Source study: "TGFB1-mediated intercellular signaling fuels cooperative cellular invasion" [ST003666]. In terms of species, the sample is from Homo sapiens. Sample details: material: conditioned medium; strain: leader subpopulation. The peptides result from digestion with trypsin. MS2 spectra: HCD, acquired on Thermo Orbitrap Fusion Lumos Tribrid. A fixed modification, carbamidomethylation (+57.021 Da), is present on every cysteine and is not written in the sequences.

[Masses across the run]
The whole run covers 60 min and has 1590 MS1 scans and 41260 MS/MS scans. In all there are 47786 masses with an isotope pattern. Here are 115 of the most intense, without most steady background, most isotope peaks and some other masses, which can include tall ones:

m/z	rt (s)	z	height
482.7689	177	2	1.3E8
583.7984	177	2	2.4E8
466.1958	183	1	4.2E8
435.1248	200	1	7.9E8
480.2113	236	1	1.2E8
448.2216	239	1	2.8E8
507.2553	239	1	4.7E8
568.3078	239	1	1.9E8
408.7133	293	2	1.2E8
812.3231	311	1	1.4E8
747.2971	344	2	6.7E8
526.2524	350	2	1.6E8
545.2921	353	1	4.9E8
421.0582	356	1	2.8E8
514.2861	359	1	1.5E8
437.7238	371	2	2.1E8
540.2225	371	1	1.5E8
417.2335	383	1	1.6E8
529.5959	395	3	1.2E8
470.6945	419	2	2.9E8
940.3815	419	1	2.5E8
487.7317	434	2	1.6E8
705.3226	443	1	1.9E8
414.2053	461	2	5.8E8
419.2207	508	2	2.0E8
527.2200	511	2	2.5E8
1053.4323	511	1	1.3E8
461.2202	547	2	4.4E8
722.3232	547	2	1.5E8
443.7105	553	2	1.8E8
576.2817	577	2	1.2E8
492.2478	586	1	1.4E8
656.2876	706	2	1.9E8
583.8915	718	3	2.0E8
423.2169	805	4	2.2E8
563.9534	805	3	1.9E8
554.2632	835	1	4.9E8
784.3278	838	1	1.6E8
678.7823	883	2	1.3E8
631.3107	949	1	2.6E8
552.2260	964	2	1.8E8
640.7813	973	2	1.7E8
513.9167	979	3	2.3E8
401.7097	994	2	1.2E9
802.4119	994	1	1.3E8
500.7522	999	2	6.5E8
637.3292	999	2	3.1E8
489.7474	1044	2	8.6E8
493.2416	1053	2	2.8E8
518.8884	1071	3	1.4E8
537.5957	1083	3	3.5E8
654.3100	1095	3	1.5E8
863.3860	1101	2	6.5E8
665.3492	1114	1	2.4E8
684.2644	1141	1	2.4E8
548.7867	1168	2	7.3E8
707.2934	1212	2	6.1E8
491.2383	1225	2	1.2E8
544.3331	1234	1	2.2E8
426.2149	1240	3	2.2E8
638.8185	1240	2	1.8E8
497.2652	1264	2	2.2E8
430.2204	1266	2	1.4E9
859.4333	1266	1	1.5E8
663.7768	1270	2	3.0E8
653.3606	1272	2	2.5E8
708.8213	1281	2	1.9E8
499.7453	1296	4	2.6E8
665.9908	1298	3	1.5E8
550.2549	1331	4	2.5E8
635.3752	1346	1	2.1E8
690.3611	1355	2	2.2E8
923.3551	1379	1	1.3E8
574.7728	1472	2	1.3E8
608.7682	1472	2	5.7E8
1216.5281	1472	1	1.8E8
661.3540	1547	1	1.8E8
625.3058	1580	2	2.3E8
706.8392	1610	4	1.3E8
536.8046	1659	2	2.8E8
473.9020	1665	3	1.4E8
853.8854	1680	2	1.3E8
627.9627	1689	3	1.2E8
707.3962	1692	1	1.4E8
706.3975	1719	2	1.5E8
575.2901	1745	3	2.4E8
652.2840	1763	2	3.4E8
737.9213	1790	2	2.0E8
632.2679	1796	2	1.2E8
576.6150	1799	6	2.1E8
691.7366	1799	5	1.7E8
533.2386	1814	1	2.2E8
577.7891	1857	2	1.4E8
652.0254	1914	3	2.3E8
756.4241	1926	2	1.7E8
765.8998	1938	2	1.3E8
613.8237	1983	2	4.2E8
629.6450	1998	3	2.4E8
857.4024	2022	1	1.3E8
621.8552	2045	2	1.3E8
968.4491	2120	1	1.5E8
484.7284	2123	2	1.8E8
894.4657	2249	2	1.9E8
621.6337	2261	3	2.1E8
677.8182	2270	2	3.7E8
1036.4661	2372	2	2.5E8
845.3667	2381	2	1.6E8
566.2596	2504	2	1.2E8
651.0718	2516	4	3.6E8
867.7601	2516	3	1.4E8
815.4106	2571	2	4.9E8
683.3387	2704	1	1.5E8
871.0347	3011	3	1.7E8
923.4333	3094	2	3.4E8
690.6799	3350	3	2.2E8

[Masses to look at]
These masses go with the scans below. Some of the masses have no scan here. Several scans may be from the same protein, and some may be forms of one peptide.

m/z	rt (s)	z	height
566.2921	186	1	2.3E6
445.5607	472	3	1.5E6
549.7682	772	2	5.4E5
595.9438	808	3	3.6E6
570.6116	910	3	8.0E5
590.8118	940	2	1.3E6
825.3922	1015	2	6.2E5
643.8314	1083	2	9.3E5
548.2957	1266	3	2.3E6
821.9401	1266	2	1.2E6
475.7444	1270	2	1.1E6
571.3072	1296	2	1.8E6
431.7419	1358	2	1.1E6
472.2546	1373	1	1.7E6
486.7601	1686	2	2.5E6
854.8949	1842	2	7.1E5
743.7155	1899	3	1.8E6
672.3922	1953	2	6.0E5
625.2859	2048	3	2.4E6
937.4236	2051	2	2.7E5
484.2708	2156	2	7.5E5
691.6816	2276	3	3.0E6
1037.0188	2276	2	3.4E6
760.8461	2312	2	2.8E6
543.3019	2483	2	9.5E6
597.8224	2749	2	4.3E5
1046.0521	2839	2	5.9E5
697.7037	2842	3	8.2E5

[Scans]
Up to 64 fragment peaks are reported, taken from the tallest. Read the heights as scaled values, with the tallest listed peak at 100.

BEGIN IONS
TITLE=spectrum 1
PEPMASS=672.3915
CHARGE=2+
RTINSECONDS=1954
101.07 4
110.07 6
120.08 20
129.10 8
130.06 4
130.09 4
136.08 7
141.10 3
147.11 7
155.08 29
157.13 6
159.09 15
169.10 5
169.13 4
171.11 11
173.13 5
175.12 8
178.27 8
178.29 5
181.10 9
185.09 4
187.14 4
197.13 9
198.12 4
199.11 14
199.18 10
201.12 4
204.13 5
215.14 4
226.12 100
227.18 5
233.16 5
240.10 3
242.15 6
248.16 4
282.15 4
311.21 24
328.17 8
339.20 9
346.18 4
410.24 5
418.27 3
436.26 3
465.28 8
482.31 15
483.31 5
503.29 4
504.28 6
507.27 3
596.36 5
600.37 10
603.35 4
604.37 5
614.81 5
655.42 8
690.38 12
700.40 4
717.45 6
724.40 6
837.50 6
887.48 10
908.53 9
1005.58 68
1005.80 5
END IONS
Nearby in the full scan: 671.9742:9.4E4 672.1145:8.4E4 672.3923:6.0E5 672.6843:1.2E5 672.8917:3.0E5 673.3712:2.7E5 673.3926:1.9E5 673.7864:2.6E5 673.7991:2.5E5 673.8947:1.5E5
What each peak is:
y1: 175.12
y4: 482.31
y6: 724.40
y7: 837.50
y8: 908.53
y9: 1005.58
y9(2+): 503.29
b2: 155.08
b3: 226.12
b4: 339.20
b5: 436.26
y4-17: 465.28
a3: 198.12
a4: 311.21
int PA-28: 141.10
int PA: 169.10
int LQ: 242.15
int PALQ: 410.24
imm. Q: 101.07
Match: PGALPALQNPPIR
Reliability: 0.99
Competing matches: none close
Protein: Transforming growth factor beta receptor type 3 (TGFBR3, Q03167)

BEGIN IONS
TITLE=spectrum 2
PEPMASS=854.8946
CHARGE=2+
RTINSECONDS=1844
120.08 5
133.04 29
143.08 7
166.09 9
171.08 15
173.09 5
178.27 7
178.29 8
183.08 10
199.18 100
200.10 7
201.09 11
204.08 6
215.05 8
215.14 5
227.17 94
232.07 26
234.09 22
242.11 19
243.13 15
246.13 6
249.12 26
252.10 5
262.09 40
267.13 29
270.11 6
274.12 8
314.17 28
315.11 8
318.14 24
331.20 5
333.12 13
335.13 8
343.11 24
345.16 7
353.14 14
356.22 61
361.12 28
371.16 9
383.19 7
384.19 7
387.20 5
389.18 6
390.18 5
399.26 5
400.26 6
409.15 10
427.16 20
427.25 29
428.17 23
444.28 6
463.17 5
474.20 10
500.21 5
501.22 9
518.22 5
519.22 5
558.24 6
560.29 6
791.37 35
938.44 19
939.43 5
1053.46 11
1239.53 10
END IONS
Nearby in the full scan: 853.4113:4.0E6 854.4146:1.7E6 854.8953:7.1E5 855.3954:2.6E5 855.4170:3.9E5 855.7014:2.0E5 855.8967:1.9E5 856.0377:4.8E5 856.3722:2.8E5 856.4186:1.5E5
What each peak is:
y7: 791.37
y8: 938.44
y9: 1053.46
y11: 1239.53
b2: 227.17
y3-17: 390.18
y4-17: 519.22
a2: 199.18
imm. F: 120.08
Match: ILDQGEDFPASEMTR
Reliability: 0.90
Competing matches: none close
Protein: Endoplasmic reticulum resident protein 29 (ERP29, P30040)

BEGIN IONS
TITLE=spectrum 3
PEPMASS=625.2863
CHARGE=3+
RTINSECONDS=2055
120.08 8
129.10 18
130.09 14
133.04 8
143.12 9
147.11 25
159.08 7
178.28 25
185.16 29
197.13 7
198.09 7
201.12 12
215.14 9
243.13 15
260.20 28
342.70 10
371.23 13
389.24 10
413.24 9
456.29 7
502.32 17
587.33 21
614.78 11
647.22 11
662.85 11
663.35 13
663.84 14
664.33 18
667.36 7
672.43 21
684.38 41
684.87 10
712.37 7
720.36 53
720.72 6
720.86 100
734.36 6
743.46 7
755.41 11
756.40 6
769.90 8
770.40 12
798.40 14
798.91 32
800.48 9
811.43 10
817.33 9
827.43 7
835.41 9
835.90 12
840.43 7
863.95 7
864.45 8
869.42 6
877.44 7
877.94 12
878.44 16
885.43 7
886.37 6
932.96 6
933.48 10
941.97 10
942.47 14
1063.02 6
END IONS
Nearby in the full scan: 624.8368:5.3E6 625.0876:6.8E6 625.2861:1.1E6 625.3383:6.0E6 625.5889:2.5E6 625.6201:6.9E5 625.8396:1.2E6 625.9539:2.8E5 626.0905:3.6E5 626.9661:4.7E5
What each peak is:
y5: 587.33
y6: 684.38
y6(2+): 342.70
y7: 755.41
b5: 647.22
b7: 817.33
y6-17: 667.36
imm. F: 120.08
imm. C(cam): 133.04
Match: HSDFCLGCAAAPPAPFR
Reliability: 0.90
Competing matches: none close
Protein: Tumor necrosis factor receptor superfamily member 12A (TNFRSF12A, Q9NP84)

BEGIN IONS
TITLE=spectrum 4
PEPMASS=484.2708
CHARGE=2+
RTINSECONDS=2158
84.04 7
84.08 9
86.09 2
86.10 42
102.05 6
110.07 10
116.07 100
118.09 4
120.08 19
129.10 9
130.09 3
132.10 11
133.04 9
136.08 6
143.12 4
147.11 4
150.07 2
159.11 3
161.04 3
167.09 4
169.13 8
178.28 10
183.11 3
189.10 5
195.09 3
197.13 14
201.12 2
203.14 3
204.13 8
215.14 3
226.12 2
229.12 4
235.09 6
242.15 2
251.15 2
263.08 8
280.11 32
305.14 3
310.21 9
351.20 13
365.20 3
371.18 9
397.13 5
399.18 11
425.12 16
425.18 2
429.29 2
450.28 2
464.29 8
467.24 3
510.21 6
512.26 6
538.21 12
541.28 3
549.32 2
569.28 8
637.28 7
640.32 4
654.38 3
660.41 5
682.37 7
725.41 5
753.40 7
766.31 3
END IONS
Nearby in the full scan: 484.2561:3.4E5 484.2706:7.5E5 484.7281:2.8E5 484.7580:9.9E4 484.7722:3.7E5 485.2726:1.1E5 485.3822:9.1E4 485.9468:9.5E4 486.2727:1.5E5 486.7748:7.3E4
What each peak is:
y1: 116.07
y2: 215.14
b4: 399.18
b5: 512.26
b6: 569.28
b7: 682.37
b8: 753.40
y2-18: 197.13
a4: 371.18
a7: 654.38
a8: 725.41
int GIA: 242.15
int GHIG: 365.20
imm. L/I: 86.10
imm. H: 110.07
imm. F: 120.08
Match: GFGHIGIAVP
Reliability: 0.99
Competing matches: none close
Protein: Lactoylglutathione lyase (GLO1, Q04760)

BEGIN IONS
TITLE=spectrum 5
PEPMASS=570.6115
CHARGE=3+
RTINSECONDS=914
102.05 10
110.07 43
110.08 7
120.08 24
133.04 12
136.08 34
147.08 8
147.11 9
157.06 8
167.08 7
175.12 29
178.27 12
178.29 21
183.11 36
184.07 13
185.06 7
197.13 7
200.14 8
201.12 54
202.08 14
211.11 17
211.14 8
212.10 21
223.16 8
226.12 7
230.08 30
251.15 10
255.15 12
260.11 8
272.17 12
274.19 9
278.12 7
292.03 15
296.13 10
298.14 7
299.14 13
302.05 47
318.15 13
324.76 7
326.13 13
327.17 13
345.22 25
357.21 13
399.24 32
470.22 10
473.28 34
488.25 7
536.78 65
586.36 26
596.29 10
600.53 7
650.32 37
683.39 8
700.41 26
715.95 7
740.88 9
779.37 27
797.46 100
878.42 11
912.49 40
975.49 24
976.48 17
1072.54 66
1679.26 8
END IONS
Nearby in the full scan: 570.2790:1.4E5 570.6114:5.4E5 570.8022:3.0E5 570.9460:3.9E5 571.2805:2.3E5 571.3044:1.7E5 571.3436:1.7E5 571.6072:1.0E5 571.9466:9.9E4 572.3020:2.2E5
What each peak is:
y1: 175.12
y2: 272.17
y6: 650.32
y7: 779.37
y9: 975.49
y9(2+): 488.25
y10: 1072.54
y10(2+): 536.78
y14(2+): 740.88
b2: 230.08
y2-17: 255.15
y11-18(2+): 596.29
b3-17: 326.13
a2: 202.08
int ASH-18: 278.12
int ASH: 296.13
int PVEGS: 470.22
imm. E: 102.05
imm. H: 110.07
imm. Y: 136.08
Match: NDIASHPPVEGSYAPR
Reliability: 0.99
Competing matches: none close
Protein: Staphylococcal nuclease domain-containing protein 1 (SND1, Q7KZF4)

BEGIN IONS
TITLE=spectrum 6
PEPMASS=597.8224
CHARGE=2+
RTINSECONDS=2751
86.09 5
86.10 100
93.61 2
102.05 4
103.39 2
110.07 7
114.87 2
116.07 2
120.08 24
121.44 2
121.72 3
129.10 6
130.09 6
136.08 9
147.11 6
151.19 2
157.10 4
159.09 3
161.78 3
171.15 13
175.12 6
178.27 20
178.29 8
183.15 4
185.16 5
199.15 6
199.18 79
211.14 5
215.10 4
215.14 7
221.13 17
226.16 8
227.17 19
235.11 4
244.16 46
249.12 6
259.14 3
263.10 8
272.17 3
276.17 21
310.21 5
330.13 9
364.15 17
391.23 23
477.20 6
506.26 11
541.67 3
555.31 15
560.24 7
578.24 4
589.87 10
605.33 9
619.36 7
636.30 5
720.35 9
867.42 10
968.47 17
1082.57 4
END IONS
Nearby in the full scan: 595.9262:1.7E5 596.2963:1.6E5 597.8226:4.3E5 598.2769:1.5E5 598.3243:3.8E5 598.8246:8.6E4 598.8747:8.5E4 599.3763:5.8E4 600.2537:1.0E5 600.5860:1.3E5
What each peak is:
y1: 147.11
y2: 244.16
y3: 391.23
y4: 506.26
y5: 605.33
y6: 720.35
y7: 867.42
y8: 968.47
b2: 227.17
y1-18: 129.10
y1-17: 130.09
y2-18: 226.16
b3-18: 310.21
a2: 199.18
int DV: 215.10
int IT: 215.14
int TF-28: 221.13
int FD-28: 235.11
int TF: 249.12
int FD: 263.10
int DVD: 330.13
int TFD: 364.15
int FDVD: 477.20
imm. L/I: 86.10
imm. F: 120.08
Match: IITFDVDFPK
Reliability: 0.99
Competing matches: none close
Protein: DnaJ homolog subfamily B member 11 (DNAJB11, Q9UBS4)

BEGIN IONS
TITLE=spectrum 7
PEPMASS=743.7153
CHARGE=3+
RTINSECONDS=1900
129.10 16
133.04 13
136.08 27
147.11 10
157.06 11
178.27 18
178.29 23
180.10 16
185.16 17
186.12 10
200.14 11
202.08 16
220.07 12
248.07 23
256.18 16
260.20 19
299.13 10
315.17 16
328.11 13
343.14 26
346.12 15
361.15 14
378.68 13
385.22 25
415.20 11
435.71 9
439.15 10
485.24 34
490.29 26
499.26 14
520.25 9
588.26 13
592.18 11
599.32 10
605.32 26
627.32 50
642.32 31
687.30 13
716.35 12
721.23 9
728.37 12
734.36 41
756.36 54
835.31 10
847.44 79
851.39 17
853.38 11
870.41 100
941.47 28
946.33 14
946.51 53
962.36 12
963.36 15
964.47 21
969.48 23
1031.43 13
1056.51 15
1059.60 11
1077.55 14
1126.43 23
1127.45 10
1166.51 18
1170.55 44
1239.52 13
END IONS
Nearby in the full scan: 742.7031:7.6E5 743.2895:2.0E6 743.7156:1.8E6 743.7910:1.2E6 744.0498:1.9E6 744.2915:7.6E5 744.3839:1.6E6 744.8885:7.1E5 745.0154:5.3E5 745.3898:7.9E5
What each peak is:
y1: 147.11
y2: 260.20
y4: 490.29
y5: 605.32
y6: 734.36
y7: 847.44
y8: 946.51
y9: 1059.60
b2: 256.18
b3: 385.22
b4: 499.26
b5: 627.32
b6: 756.36
b6(2+): 378.68
b7: 870.41
b7(2+): 435.71
b8: 969.48
b8(2+): 485.24
b9: 1056.51
b10: 1170.55
b11(2+): 642.32
y1-18: 129.10
y6-18: 716.35
b7-17: 853.38
a5: 599.32
a6: 728.37
int SN: 202.08
int SNL: 315.17
int EDT-18: 328.11
int EDT: 346.12
Match: RVENQENVSNLVIEDTELK
Reliability: 0.99
Competing matches: none close
Protein: Adenylyl cyclase-associated protein 1 (CAP1, Q01518)

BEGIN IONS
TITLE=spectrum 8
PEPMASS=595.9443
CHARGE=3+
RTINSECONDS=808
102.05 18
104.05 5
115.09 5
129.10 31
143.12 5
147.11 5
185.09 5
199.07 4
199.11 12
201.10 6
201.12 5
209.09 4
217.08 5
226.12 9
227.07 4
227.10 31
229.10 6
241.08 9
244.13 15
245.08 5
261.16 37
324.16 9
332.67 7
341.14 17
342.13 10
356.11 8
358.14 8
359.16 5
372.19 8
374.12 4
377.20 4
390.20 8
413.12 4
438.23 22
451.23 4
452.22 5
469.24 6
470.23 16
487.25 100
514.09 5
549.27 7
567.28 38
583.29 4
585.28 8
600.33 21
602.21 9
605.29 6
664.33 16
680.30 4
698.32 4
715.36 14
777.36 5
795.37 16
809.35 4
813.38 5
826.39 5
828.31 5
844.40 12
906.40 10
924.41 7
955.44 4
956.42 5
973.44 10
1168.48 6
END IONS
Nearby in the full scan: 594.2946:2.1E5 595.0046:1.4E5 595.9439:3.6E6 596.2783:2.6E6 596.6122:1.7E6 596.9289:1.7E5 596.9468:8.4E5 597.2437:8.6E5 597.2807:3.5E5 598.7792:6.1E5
What each peak is:
y1: 147.11
y2: 261.16
y3: 390.20
y4: 487.25
y4(2+): 244.13
y5: 600.33
y6: 715.36
y7: 844.40
y8: 973.44
b5: 585.28
b7: 813.38
y1-18: 129.10
y3-18: 372.19
y4-18: 469.24
y4-17: 470.23
y7-18: 826.39
y8-18: 955.44
y8-17: 956.42
b4-18: 438.23
b5-18: 567.28
b6-18: 664.33
b6-18(2+): 332.67
b7-18: 795.37
b8-18: 924.41
b10-18: 1168.48
a1: 102.05
int PE-28: 199.11
int PM-28: 201.10
int PE-18: 209.09
int ED-28: 217.08
int ED-18: 227.07
int PE: 227.10
int PM: 229.10
int ED: 245.08
int PEP: 324.16
int PEN: 341.14
int EED-18: 356.11
int EPM: 358.14
int EED: 374.12
int PMEED: 602.21
imm. M: 104.05
Match: ETKPEPMEEDLPENK
Reliability: 0.99
Competing matches: none close
Protein: Stress-induced-phosphoprotein 1 (STIP1, P31948)

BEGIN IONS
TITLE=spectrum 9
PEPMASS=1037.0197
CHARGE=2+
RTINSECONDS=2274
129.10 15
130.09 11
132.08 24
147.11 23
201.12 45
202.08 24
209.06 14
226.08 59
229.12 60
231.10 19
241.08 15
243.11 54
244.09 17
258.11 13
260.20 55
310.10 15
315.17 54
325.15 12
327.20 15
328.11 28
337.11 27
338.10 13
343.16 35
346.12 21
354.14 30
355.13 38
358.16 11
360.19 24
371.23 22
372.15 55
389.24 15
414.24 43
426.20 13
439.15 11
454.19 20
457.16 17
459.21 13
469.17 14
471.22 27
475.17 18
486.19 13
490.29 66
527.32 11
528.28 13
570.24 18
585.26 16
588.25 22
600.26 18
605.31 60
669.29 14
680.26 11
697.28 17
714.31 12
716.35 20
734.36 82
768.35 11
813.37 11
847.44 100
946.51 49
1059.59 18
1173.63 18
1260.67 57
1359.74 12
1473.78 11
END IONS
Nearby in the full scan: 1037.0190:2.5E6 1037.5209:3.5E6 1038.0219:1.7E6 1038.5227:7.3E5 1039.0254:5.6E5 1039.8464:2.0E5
Against scan 7, the neutral mass is about 156.10 Da lighter. The peaks in common include scan 7's y1, y2, y4, y5, y6, y7, y8 and y9. Moved by the same mass: that scan's b3 to 229.12 (b2 here), b4 to 343.16 (b3 here), b5 to 471.22 (b4 here), b6 to 600.26 (b5 here), b7 to 714.31 (b6 here).
What each peak is:
y1: 147.11
y2: 260.20
y3: 389.24
y4: 490.29
y5: 605.31
y6: 734.36
y7: 847.44
y8: 946.51
y9: 1059.59
y10: 1173.63
y11: 1260.67
y12: 1359.74
y13: 1473.78
b2: 229.12
b3: 343.16
b4: 471.22
b5: 600.26
b6: 714.31
b7: 813.37
y1-18: 129.10
y1-17: 130.09
y3-18: 371.23
y6-18: 716.35
b3-18: 325.15
b4-17: 454.19
b6-17: 697.28
a2: 201.12
a3: 315.17
int SN: 202.08
int EN-18: 226.08
int TE: 231.10
int NQ: 243.11
int EN: 244.09
int QE: 258.11
int NLV: 327.20
int EDT-18: 328.11
int EDT: 346.12
int ENQ-18: 354.14
int IED: 358.16
int ENQ: 372.15
int VSNL: 414.24
int IEDT: 459.21
int EDTE: 475.17
int NQEN: 486.19
Match: VENQENVSNLVIEDTELK
Reliability: 0.99
Competing matches: none close
Protein: Adenylyl cyclase-associated protein 1 (CAP1, Q01518)

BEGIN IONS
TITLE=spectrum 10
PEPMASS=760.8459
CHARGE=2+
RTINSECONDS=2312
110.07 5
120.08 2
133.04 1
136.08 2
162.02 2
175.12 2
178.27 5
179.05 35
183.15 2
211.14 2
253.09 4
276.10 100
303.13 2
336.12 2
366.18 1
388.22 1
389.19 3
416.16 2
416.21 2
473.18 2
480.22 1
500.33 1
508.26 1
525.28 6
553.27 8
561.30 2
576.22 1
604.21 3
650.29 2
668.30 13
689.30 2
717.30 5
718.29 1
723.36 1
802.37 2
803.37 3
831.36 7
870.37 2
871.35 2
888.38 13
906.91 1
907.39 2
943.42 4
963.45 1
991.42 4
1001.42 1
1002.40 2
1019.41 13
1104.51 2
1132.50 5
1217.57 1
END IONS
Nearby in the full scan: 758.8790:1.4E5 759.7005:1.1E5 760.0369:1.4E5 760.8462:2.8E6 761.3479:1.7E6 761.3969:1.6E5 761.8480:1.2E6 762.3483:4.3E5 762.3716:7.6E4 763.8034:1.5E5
What each peak is:
y1: 175.12
y8: 1132.50
b2: 276.10
b3: 389.19
imm. Y: 136.08
Match: QM(+15.99)IQQYEM(+15.99)VYR
Reliability: 0.80
Competing matches: none of these 0.20
Protein: Chromodomain-helicase-DNA-binding protein 6 (CHD6, Q8TD26), if the peptide is right

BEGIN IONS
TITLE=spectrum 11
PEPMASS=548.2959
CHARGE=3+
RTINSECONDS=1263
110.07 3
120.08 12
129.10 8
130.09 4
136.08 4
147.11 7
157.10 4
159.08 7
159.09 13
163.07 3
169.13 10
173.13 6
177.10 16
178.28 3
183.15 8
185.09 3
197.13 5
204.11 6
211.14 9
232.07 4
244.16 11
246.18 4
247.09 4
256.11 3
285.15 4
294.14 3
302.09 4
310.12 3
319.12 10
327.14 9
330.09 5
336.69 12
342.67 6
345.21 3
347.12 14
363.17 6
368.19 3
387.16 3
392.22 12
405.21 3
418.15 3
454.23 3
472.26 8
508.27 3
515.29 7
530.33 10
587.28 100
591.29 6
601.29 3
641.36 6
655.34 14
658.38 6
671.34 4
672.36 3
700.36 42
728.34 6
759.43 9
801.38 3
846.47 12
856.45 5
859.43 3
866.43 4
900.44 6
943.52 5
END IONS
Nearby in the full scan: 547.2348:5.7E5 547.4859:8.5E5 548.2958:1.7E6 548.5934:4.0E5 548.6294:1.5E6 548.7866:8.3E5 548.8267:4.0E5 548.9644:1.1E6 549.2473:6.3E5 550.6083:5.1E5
What each peak is:
y1: 147.11
y2: 246.18
y5: 530.33
y6: 658.38
y7: 759.43
y8: 846.47
y9: 943.52
b5: 587.28
b5(2+): 294.14
b6: 700.36
y1-18: 129.10
y1-17: 130.09
y6-17: 641.36
b8-18: 866.43
a2: 173.13
a6: 672.36
int PS-28: 157.10
int IP-28: 183.15
int PS: 185.09
int IP: 211.14
int GNL: 285.15
int RDD: 387.16
Match: SIRDDIPSTQGNLVK
Reliability: 0.99
Competing matches: none close
Protein: Transforming growth factor beta receptor type 3 (TGFBR3, Q03167)

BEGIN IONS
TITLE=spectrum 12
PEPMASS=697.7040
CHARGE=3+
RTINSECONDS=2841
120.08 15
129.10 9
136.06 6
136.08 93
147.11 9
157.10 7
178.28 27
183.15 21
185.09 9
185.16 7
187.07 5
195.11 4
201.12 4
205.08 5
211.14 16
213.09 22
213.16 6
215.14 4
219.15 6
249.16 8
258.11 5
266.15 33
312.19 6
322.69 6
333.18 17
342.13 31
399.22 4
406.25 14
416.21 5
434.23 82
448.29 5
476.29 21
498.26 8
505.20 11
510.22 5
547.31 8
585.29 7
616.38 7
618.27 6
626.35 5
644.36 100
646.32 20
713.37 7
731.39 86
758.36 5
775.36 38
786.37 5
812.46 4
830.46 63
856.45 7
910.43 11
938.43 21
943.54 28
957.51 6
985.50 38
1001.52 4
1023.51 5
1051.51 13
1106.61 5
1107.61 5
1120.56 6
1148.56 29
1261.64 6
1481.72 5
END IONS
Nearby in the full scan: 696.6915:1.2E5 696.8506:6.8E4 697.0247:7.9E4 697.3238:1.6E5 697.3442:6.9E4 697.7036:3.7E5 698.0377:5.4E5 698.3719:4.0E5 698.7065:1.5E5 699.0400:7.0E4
What each peak is:
y1: 147.11
y3: 333.18
y5: 547.31
y6(2+): 322.69
y7: 731.39
y8: 830.46
y9: 943.54
y10: 1106.61
b2: 211.14
b5: 476.29
b9: 856.45
b10: 985.50
b11: 1148.56
b12: 1261.64
y1-18: 129.10
y4-18: 416.21
y6-18: 626.35
y7-18: 713.37
y8-18: 812.46
a2: 183.15
a11: 1120.56
int SP-28: 157.10
int SP: 185.09
int LV-28: 185.16
int GE: 187.07
int PP: 195.11
int PD: 213.09
int LV: 213.16
int IT: 215.14
int PPA: 266.15
int PIT: 312.19
int PDE: 342.13
int SPIT: 399.22
int PITGE: 498.26
int PDEY: 505.20
int PAPDE: 510.22
int PDEYL: 618.27
imm. Y: 136.08
y10+i: 1107.61
Match: PLPPAPAPDEYLVSPITGEK
Reliability: 0.99
Competing matches: none close
Protein: Splicing factor 3A subunit 1 (SF3A1, Q15459)

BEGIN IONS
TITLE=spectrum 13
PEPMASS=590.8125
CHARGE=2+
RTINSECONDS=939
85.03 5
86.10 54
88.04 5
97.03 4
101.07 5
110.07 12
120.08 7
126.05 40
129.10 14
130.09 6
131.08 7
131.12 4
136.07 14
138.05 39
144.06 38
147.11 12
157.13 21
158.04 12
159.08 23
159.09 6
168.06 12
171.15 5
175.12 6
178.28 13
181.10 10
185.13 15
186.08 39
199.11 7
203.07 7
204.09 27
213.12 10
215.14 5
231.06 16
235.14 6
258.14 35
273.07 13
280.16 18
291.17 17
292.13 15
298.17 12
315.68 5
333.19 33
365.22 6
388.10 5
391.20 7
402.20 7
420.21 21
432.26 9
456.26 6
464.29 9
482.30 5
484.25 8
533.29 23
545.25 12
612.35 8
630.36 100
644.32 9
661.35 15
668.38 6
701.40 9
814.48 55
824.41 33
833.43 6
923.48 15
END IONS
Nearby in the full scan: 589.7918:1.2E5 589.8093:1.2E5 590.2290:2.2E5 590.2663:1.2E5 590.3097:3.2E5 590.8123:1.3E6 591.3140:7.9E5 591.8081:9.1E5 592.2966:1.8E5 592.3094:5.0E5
What each peak is:
y1: 147.11
y3: 291.17
y4: 420.21
y5: 533.29
y6: 661.35
y7: 824.41
y8: 923.48
b2: 159.08
b3: 258.14
y1-18: 129.10
y1-17: 130.09
y4-18: 402.20
y6-17: 644.32
a2: 131.08
int VYQ: 391.20
imm. L/I: 86.10
imm. Q: 101.07
imm. Y: 136.07
Match: TGVVYQIEGSK
Reliability: 0.99
Competing matches: none close
Protein: Soluble calcium-activated nucleotidase 1 (CANT1, Q8WVQ1)

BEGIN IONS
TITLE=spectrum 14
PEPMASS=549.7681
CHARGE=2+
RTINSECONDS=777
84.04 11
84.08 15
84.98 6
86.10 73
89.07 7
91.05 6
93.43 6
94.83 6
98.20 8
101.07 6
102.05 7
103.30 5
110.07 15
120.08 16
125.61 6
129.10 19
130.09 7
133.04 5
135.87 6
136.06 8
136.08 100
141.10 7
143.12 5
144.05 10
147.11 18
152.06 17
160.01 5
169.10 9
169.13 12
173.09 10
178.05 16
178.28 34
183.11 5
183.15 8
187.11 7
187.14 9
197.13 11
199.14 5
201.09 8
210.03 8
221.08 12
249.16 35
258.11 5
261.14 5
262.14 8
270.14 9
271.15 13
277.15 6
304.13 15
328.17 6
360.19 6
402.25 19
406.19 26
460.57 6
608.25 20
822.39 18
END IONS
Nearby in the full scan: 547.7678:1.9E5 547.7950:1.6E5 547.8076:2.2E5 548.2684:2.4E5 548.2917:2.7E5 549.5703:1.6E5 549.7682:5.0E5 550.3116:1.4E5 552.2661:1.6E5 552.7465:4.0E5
What each peak is:
y1: 147.11
y2: 262.14
y4: 406.19
y6: 608.25
y8: 822.39
b2: 277.15
y1-18: 129.10
y1-17: 130.09
b3-18: 360.19
a2: 249.16
imm. K-17: 84.08
imm. L/I: 86.10
imm. Y: 136.08
Match: YLTLSDSGDK
Reliability: 0.99
Competing matches: none close
Protein: Soluble calcium-activated nucleotidase 1 (CANT1, Q8WVQ1)

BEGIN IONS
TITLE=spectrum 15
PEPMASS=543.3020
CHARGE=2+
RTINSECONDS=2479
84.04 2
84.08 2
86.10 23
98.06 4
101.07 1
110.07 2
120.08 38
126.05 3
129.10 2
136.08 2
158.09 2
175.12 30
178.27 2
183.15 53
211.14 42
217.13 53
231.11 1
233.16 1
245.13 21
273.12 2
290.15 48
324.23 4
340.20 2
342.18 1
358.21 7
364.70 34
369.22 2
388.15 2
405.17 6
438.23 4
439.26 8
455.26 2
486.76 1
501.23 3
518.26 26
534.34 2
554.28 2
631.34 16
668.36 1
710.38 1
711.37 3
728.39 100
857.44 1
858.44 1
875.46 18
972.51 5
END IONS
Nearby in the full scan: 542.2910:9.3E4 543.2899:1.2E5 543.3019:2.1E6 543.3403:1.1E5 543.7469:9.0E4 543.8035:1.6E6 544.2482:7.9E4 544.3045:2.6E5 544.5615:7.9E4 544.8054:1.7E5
What each peak is:
y1: 175.12
y2: 290.15
y3: 405.17
y4: 518.26
y5: 631.34
y6: 728.39
y6(2+): 364.70
y7: 875.46
y7(2+): 438.23
y8: 972.51
y8(2+): 486.76
b2: 211.14
b3: 358.21
b4: 455.26
y1-17: 158.09
y2-17: 273.12
y3-17: 388.15
y4-17: 501.23
y6-18: 710.38
y6-17: 711.37
y7-17: 858.44
b3-18: 340.20
a2: 183.15
int PF-28: 217.13
int PF: 245.13
int PII: 324.23
int PFP: 342.18
int PIID: 439.26
int PIIDD: 554.28
imm. L/I: 86.10
imm. F: 120.08
Match: LPFPIIDDR
Reliability: 0.99
Competing matches: none close
Protein: Peroxiredoxin-6 (PRDX6, P30041)

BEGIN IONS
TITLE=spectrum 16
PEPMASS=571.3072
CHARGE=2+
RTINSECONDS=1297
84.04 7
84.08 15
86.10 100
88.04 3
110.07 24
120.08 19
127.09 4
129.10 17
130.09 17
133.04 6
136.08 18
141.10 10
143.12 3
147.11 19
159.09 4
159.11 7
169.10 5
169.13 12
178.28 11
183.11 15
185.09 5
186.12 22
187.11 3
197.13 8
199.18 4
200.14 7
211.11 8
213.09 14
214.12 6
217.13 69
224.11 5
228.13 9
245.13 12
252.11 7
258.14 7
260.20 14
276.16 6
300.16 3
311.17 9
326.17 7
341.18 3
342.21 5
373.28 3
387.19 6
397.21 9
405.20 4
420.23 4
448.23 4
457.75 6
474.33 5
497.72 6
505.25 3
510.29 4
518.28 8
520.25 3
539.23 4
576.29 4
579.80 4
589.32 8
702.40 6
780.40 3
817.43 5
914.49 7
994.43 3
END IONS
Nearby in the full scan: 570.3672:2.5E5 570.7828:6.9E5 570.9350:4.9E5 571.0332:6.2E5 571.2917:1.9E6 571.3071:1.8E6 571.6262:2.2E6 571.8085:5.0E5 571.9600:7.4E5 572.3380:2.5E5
What each peak is:
y1: 147.11
y2: 276.16
y3: 405.20
y4: 518.28
y5: 589.32
y6: 702.40
y7: 817.43
y8: 914.49
y8(2+): 457.75
b2: 228.13
y1-18: 129.10
y1-17: 130.09
y2-18: 258.14
y3-18: 387.19
b2-17: 211.11
a2: 200.14
int DLA: 300.16
int PDL: 326.17
int PDLA: 397.21
int PDLAL: 510.29
imm. E-18: 84.04
imm. K-17: 84.08
imm. L/I: 86.10
imm. D: 88.04
Match: INPDLALEEK
Reliability: 0.99
Competing matches: none close
Protein: Stress-induced-phosphoprotein 1 (STIP1, P31948)

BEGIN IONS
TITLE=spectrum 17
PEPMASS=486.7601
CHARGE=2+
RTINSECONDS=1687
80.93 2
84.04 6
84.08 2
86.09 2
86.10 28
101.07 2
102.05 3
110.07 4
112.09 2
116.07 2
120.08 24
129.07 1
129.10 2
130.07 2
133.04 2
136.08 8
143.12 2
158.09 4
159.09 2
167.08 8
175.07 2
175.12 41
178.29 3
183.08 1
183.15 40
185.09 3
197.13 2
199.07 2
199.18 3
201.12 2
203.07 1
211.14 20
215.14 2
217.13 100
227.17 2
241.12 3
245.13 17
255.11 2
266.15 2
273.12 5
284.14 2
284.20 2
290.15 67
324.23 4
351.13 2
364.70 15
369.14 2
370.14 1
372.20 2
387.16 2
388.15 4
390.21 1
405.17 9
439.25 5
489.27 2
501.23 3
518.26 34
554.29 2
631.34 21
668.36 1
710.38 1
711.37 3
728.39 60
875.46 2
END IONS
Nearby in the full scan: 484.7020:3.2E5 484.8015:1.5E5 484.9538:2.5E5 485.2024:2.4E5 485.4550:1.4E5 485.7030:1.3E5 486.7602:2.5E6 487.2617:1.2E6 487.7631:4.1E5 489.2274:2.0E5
Compared with scan 15, this peptide measures about 113.08 Da lighter. Recurring here: that scan's y1, y2, y3, y4, y5, y6, y6(2+) and y7. Moved by the same mass: that scan's b3 to 245.13 (b2 here).
What each peak is:
y1: 175.12
y2: 290.15
y3: 405.17
y4: 518.26
y5: 631.34
y6: 728.39
y6(2+): 364.70
y7: 875.46
b2: 245.13
y1-17: 158.09
y2-17: 273.12
y3-18: 387.16
y3-17: 388.15
y4-17: 501.23
y6-18: 710.38
y6-17: 711.37
a2: 217.13
int PI-28: 183.15
int II-28: 199.18
int PI: 211.14
int II: 227.17
int PII: 324.23
int PIID: 439.25
imm. L/I: 86.10
imm. R-17: 112.09
imm. F: 120.08
Match: PFPIIDDR
Reliability: 0.99
Competing matches: none close
Protein: Peroxiredoxin-6 (PRDX6, P30041)

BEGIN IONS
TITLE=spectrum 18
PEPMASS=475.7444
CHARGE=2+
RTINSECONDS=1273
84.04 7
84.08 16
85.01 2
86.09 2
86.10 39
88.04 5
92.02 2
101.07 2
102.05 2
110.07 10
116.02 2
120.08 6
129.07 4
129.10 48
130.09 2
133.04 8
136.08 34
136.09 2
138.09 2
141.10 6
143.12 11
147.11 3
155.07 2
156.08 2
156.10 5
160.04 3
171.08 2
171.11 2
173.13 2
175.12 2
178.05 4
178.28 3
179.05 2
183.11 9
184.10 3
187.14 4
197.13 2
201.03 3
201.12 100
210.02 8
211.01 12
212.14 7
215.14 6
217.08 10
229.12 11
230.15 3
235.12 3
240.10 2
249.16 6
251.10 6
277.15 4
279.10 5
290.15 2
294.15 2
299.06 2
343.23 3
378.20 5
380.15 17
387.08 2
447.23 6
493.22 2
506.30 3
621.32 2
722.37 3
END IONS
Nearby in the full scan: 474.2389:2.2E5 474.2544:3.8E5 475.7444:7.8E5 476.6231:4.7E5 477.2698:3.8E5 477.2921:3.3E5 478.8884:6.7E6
What each peak is: none made
Match: unknown

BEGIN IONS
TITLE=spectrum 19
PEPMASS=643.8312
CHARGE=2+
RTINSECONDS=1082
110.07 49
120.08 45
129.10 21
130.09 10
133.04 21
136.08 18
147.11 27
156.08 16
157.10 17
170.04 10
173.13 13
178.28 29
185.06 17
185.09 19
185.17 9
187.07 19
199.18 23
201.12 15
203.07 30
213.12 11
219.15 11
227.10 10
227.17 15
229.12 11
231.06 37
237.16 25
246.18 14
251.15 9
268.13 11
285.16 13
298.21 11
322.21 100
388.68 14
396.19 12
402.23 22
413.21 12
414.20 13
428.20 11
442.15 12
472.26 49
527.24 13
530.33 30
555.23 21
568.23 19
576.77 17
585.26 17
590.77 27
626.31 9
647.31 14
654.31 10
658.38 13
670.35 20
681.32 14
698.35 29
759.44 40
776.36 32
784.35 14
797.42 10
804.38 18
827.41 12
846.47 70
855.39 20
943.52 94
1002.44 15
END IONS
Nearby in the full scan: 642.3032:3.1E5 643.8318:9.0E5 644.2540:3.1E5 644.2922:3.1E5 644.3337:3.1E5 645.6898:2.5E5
Against scan 11, the neutral mass is about 356.22 Da lighter. Shared peaks include scan 11's y1, y2, y5, y6, y7, y8 and y9. Shifted by that mass: that scan's b5 to 231.06 (b2 here).
What each peak is:
y1: 147.11
y2: 246.18
y5: 530.33
y6: 658.38
y7: 759.44
y8: 846.47
y9: 943.52
y9(2+): 472.26
b2: 231.06
y1-18: 129.10
y1-17: 130.09
a2: 203.07
int GNL: 285.16
int QGNL: 413.21
int PSTQGN: 585.26
Match: DDIPSTQGNLVK
Reliability: 0.99
Competing matches: none close
Protein: Transforming growth factor beta receptor type 3 (TGFBR3, Q03167)

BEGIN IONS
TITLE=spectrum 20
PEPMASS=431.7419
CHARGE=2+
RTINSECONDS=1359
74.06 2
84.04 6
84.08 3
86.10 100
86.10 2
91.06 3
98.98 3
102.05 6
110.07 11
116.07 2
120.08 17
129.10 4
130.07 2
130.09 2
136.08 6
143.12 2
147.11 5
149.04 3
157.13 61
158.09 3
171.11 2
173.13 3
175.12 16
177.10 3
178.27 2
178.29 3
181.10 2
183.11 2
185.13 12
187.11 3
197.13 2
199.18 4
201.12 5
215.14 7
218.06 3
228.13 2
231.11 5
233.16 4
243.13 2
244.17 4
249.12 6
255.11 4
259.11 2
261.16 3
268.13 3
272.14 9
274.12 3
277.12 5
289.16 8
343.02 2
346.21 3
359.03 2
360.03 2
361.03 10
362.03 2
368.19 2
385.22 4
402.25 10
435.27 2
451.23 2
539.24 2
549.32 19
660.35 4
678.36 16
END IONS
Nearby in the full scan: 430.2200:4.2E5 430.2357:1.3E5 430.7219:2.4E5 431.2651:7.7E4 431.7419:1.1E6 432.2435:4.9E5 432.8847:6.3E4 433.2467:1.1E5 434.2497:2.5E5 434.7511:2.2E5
What each peak is:
y1: 175.12
y2: 289.16
y3: 402.25
y4: 549.32
y5: 678.36
b2: 185.13
y1-17: 158.09
y2-17: 272.14
y3-17: 385.22
y5-18: 660.35
a2: 157.13
int LE-28: 215.14
int LN: 228.13
int FL-28: 233.16
int LE: 243.13
int EF-28: 249.12
int EF-18: 259.11
int FL: 261.16
int EF: 277.12
imm. E-18: 84.04
imm. L/I: 86.10
imm. E: 102.05
imm. F: 120.08
Match: ALEFLNR
Reliability: 0.90
Competing matches: IAEFLNR 0.05
Another sequence also explains some of the peaks.
Protein: Stress-induced-phosphoprotein 1 (STIP1, P31948) (or a close relative)

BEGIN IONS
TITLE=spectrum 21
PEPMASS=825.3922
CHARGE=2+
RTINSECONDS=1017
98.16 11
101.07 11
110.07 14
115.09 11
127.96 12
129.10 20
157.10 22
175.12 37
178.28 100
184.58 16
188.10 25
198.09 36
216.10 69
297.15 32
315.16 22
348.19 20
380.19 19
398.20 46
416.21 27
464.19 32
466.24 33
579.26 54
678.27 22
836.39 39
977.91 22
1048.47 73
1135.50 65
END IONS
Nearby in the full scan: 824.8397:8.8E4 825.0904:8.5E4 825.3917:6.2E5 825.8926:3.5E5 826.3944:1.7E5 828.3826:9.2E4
What each peak is:
y4: 348.19
y6: 579.26
y9: 836.39
y11: 1048.47
y12: 1135.50
b2: 216.10
b3: 315.16
b4: 416.21
y1-18: 129.10
b2-18: 198.09
b3-18: 297.15
b4-18: 398.20
a2: 188.10
Match: NTVTVSPDGSLCASGGK
Reliability: 0.99
Competing matches: none close
Protein: Small ribosomal subunit protein RACK1 (RACK1, P63244)

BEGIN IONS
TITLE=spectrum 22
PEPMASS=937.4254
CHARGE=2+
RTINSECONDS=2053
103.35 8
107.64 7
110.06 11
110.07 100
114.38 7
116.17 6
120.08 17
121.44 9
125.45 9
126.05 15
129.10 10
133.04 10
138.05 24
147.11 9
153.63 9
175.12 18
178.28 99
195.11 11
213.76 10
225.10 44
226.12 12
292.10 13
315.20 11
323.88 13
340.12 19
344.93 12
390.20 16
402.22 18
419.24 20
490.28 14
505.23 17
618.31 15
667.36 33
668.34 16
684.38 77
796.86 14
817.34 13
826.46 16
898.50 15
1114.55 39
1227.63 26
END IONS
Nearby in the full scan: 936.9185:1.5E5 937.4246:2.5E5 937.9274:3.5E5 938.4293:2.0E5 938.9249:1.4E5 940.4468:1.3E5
What each peak is:
y1: 175.12
y3: 419.24
y4: 490.28
y6: 684.38
y8: 826.46
y11: 1114.55
y12: 1227.63
b2: 225.10
b3: 340.12
y3-17: 402.22
y6-17: 667.36
int PP: 195.11
imm. H: 110.07
imm. F: 120.08
imm. C(cam): 133.04
Match: HSDFCLGCAAAPPAPFR
Reliability: 0.99
Competing matches: none close
Protein: Tumor necrosis factor receptor superfamily member 12A (TNFRSF12A, Q9NP84)

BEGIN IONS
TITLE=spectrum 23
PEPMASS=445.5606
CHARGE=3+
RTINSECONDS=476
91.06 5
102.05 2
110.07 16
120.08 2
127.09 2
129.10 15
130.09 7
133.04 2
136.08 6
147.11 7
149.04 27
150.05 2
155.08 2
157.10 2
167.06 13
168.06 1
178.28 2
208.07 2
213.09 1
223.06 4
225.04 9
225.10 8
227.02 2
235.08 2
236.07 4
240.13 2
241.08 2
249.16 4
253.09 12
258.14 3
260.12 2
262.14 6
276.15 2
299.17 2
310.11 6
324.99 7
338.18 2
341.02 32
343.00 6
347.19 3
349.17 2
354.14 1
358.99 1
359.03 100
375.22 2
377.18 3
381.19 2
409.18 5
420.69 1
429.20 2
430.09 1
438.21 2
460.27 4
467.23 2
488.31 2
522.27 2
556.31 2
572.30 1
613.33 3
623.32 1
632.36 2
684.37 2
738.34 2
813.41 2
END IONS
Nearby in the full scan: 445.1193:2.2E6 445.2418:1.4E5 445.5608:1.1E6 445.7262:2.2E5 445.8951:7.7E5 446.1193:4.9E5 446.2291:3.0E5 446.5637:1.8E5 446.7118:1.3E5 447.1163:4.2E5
What each peak is:
y1: 147.11
y2: 276.15
y3: 347.19
y4: 460.27
y5(2+): 299.17
y6: 684.37
y7: 813.41
b2: 253.09
b3: 310.11
b4: 409.18
b5: 522.27
b7: 738.34
b8(2+): 438.21
y1-18: 129.10
y1-17: 130.09
y2-18: 258.14
b2-18: 235.08
b8-18(2+): 429.20
a2: 225.10
a4: 381.19
int SHL: 338.18
int ESH: 354.14
int LESH: 467.23
imm. E: 102.05
imm. H: 110.07
Match: DHGVLESHLAEK
Reliability: 0.99
Competing matches: none close
Protein: Soluble calcium-activated nucleotidase 1 (CANT1, Q8WVQ1)

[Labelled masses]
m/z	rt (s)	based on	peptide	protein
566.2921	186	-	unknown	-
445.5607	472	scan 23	DHGVLESHLAEK	CANT1
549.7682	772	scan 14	YLTLSDSGDK	CANT1
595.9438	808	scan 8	ETKPEPMEEDLPENK	STIP1
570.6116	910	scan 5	NDIASHPPVEGSYAPR	SND1
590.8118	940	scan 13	TGVVYQIEGSK	CANT1
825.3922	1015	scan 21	NTVTVSPDGSLCASGGK	RACK1
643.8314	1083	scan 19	DDIPSTQGNLVK	TGFBR3
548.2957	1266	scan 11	SIRDDIPSTQGNLVK	TGFBR3
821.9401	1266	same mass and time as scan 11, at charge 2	SIRDDIPSTQGNLVK	TGFBR3
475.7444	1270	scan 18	unknown	-
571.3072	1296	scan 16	INPDLALEEK	STIP1
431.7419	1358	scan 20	ALEFLNR	STIP1 (or a close relative)
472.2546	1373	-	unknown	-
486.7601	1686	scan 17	PFPIIDDR	PRDX6
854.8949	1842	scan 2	ILDQGEDFPASEMTR	ERP29
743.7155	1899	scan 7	RVENQENVSNLVIEDTELK	CAP1
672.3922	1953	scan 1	PGALPALQNPPIR	TGFBR3
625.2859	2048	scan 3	HSDFCLGCAAAPPAPFR	TNFRSF12A
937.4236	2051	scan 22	HSDFCLGCAAAPPAPFR	TNFRSF12A
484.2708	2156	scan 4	GFGHIGIAVP	GLO1
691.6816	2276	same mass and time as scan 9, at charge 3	VENQENVSNLVIEDTELK	CAP1
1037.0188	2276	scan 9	VENQENVSNLVIEDTELK	CAP1
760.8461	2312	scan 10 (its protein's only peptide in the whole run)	QM(+15.99)IQQYEM(+15.99)VYR (uncertain)	CHD6, if the peptide is right (rests on one peptide)
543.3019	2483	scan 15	LPFPIIDDR	PRDX6
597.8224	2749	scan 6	IITFDVDFPK	DNAJB11
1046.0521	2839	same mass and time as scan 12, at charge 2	PLPPAPAPDEYLVSPITGEK	SF3A1
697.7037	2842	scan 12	PLPPAPAPDEYLVSPITGEK	SF3A1

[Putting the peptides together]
- Scans 1, 11 and 19: 3 peptides of Transforming growth factor beta receptor type 3 (TGFBR3, Q03167). These scans cover residues 315-329 and 380-392 of its 851 residues.
- Scans 7 and 9: 2 peptides of Adenylyl cyclase-associated protein 1 (CAP1, Q01518). These scans cover residues 330-348 of its 475 residues.
- Scans 8, 16 and 20: 3 peptides of Stress-induced-phosphoprotein 1 (STIP1, P31948). These scans cover residues 81-87, 208-222 and 355-364 of its 543 residues. 1 of the peptides could also come from a close relative.
- Scans 13, 14 and 23: 3 peptides of Soluble calcium-activated nucleotidase 1 (CANT1, Q8WVQ1). These scans cover residues 133-142, 150-161 and 184-194 of its 401 residues.
- Scans 15 and 17: 2 peptides of Peroxiredoxin-6 (PRDX6, P30041). These scans cover residues 98-106 of its 224 residues.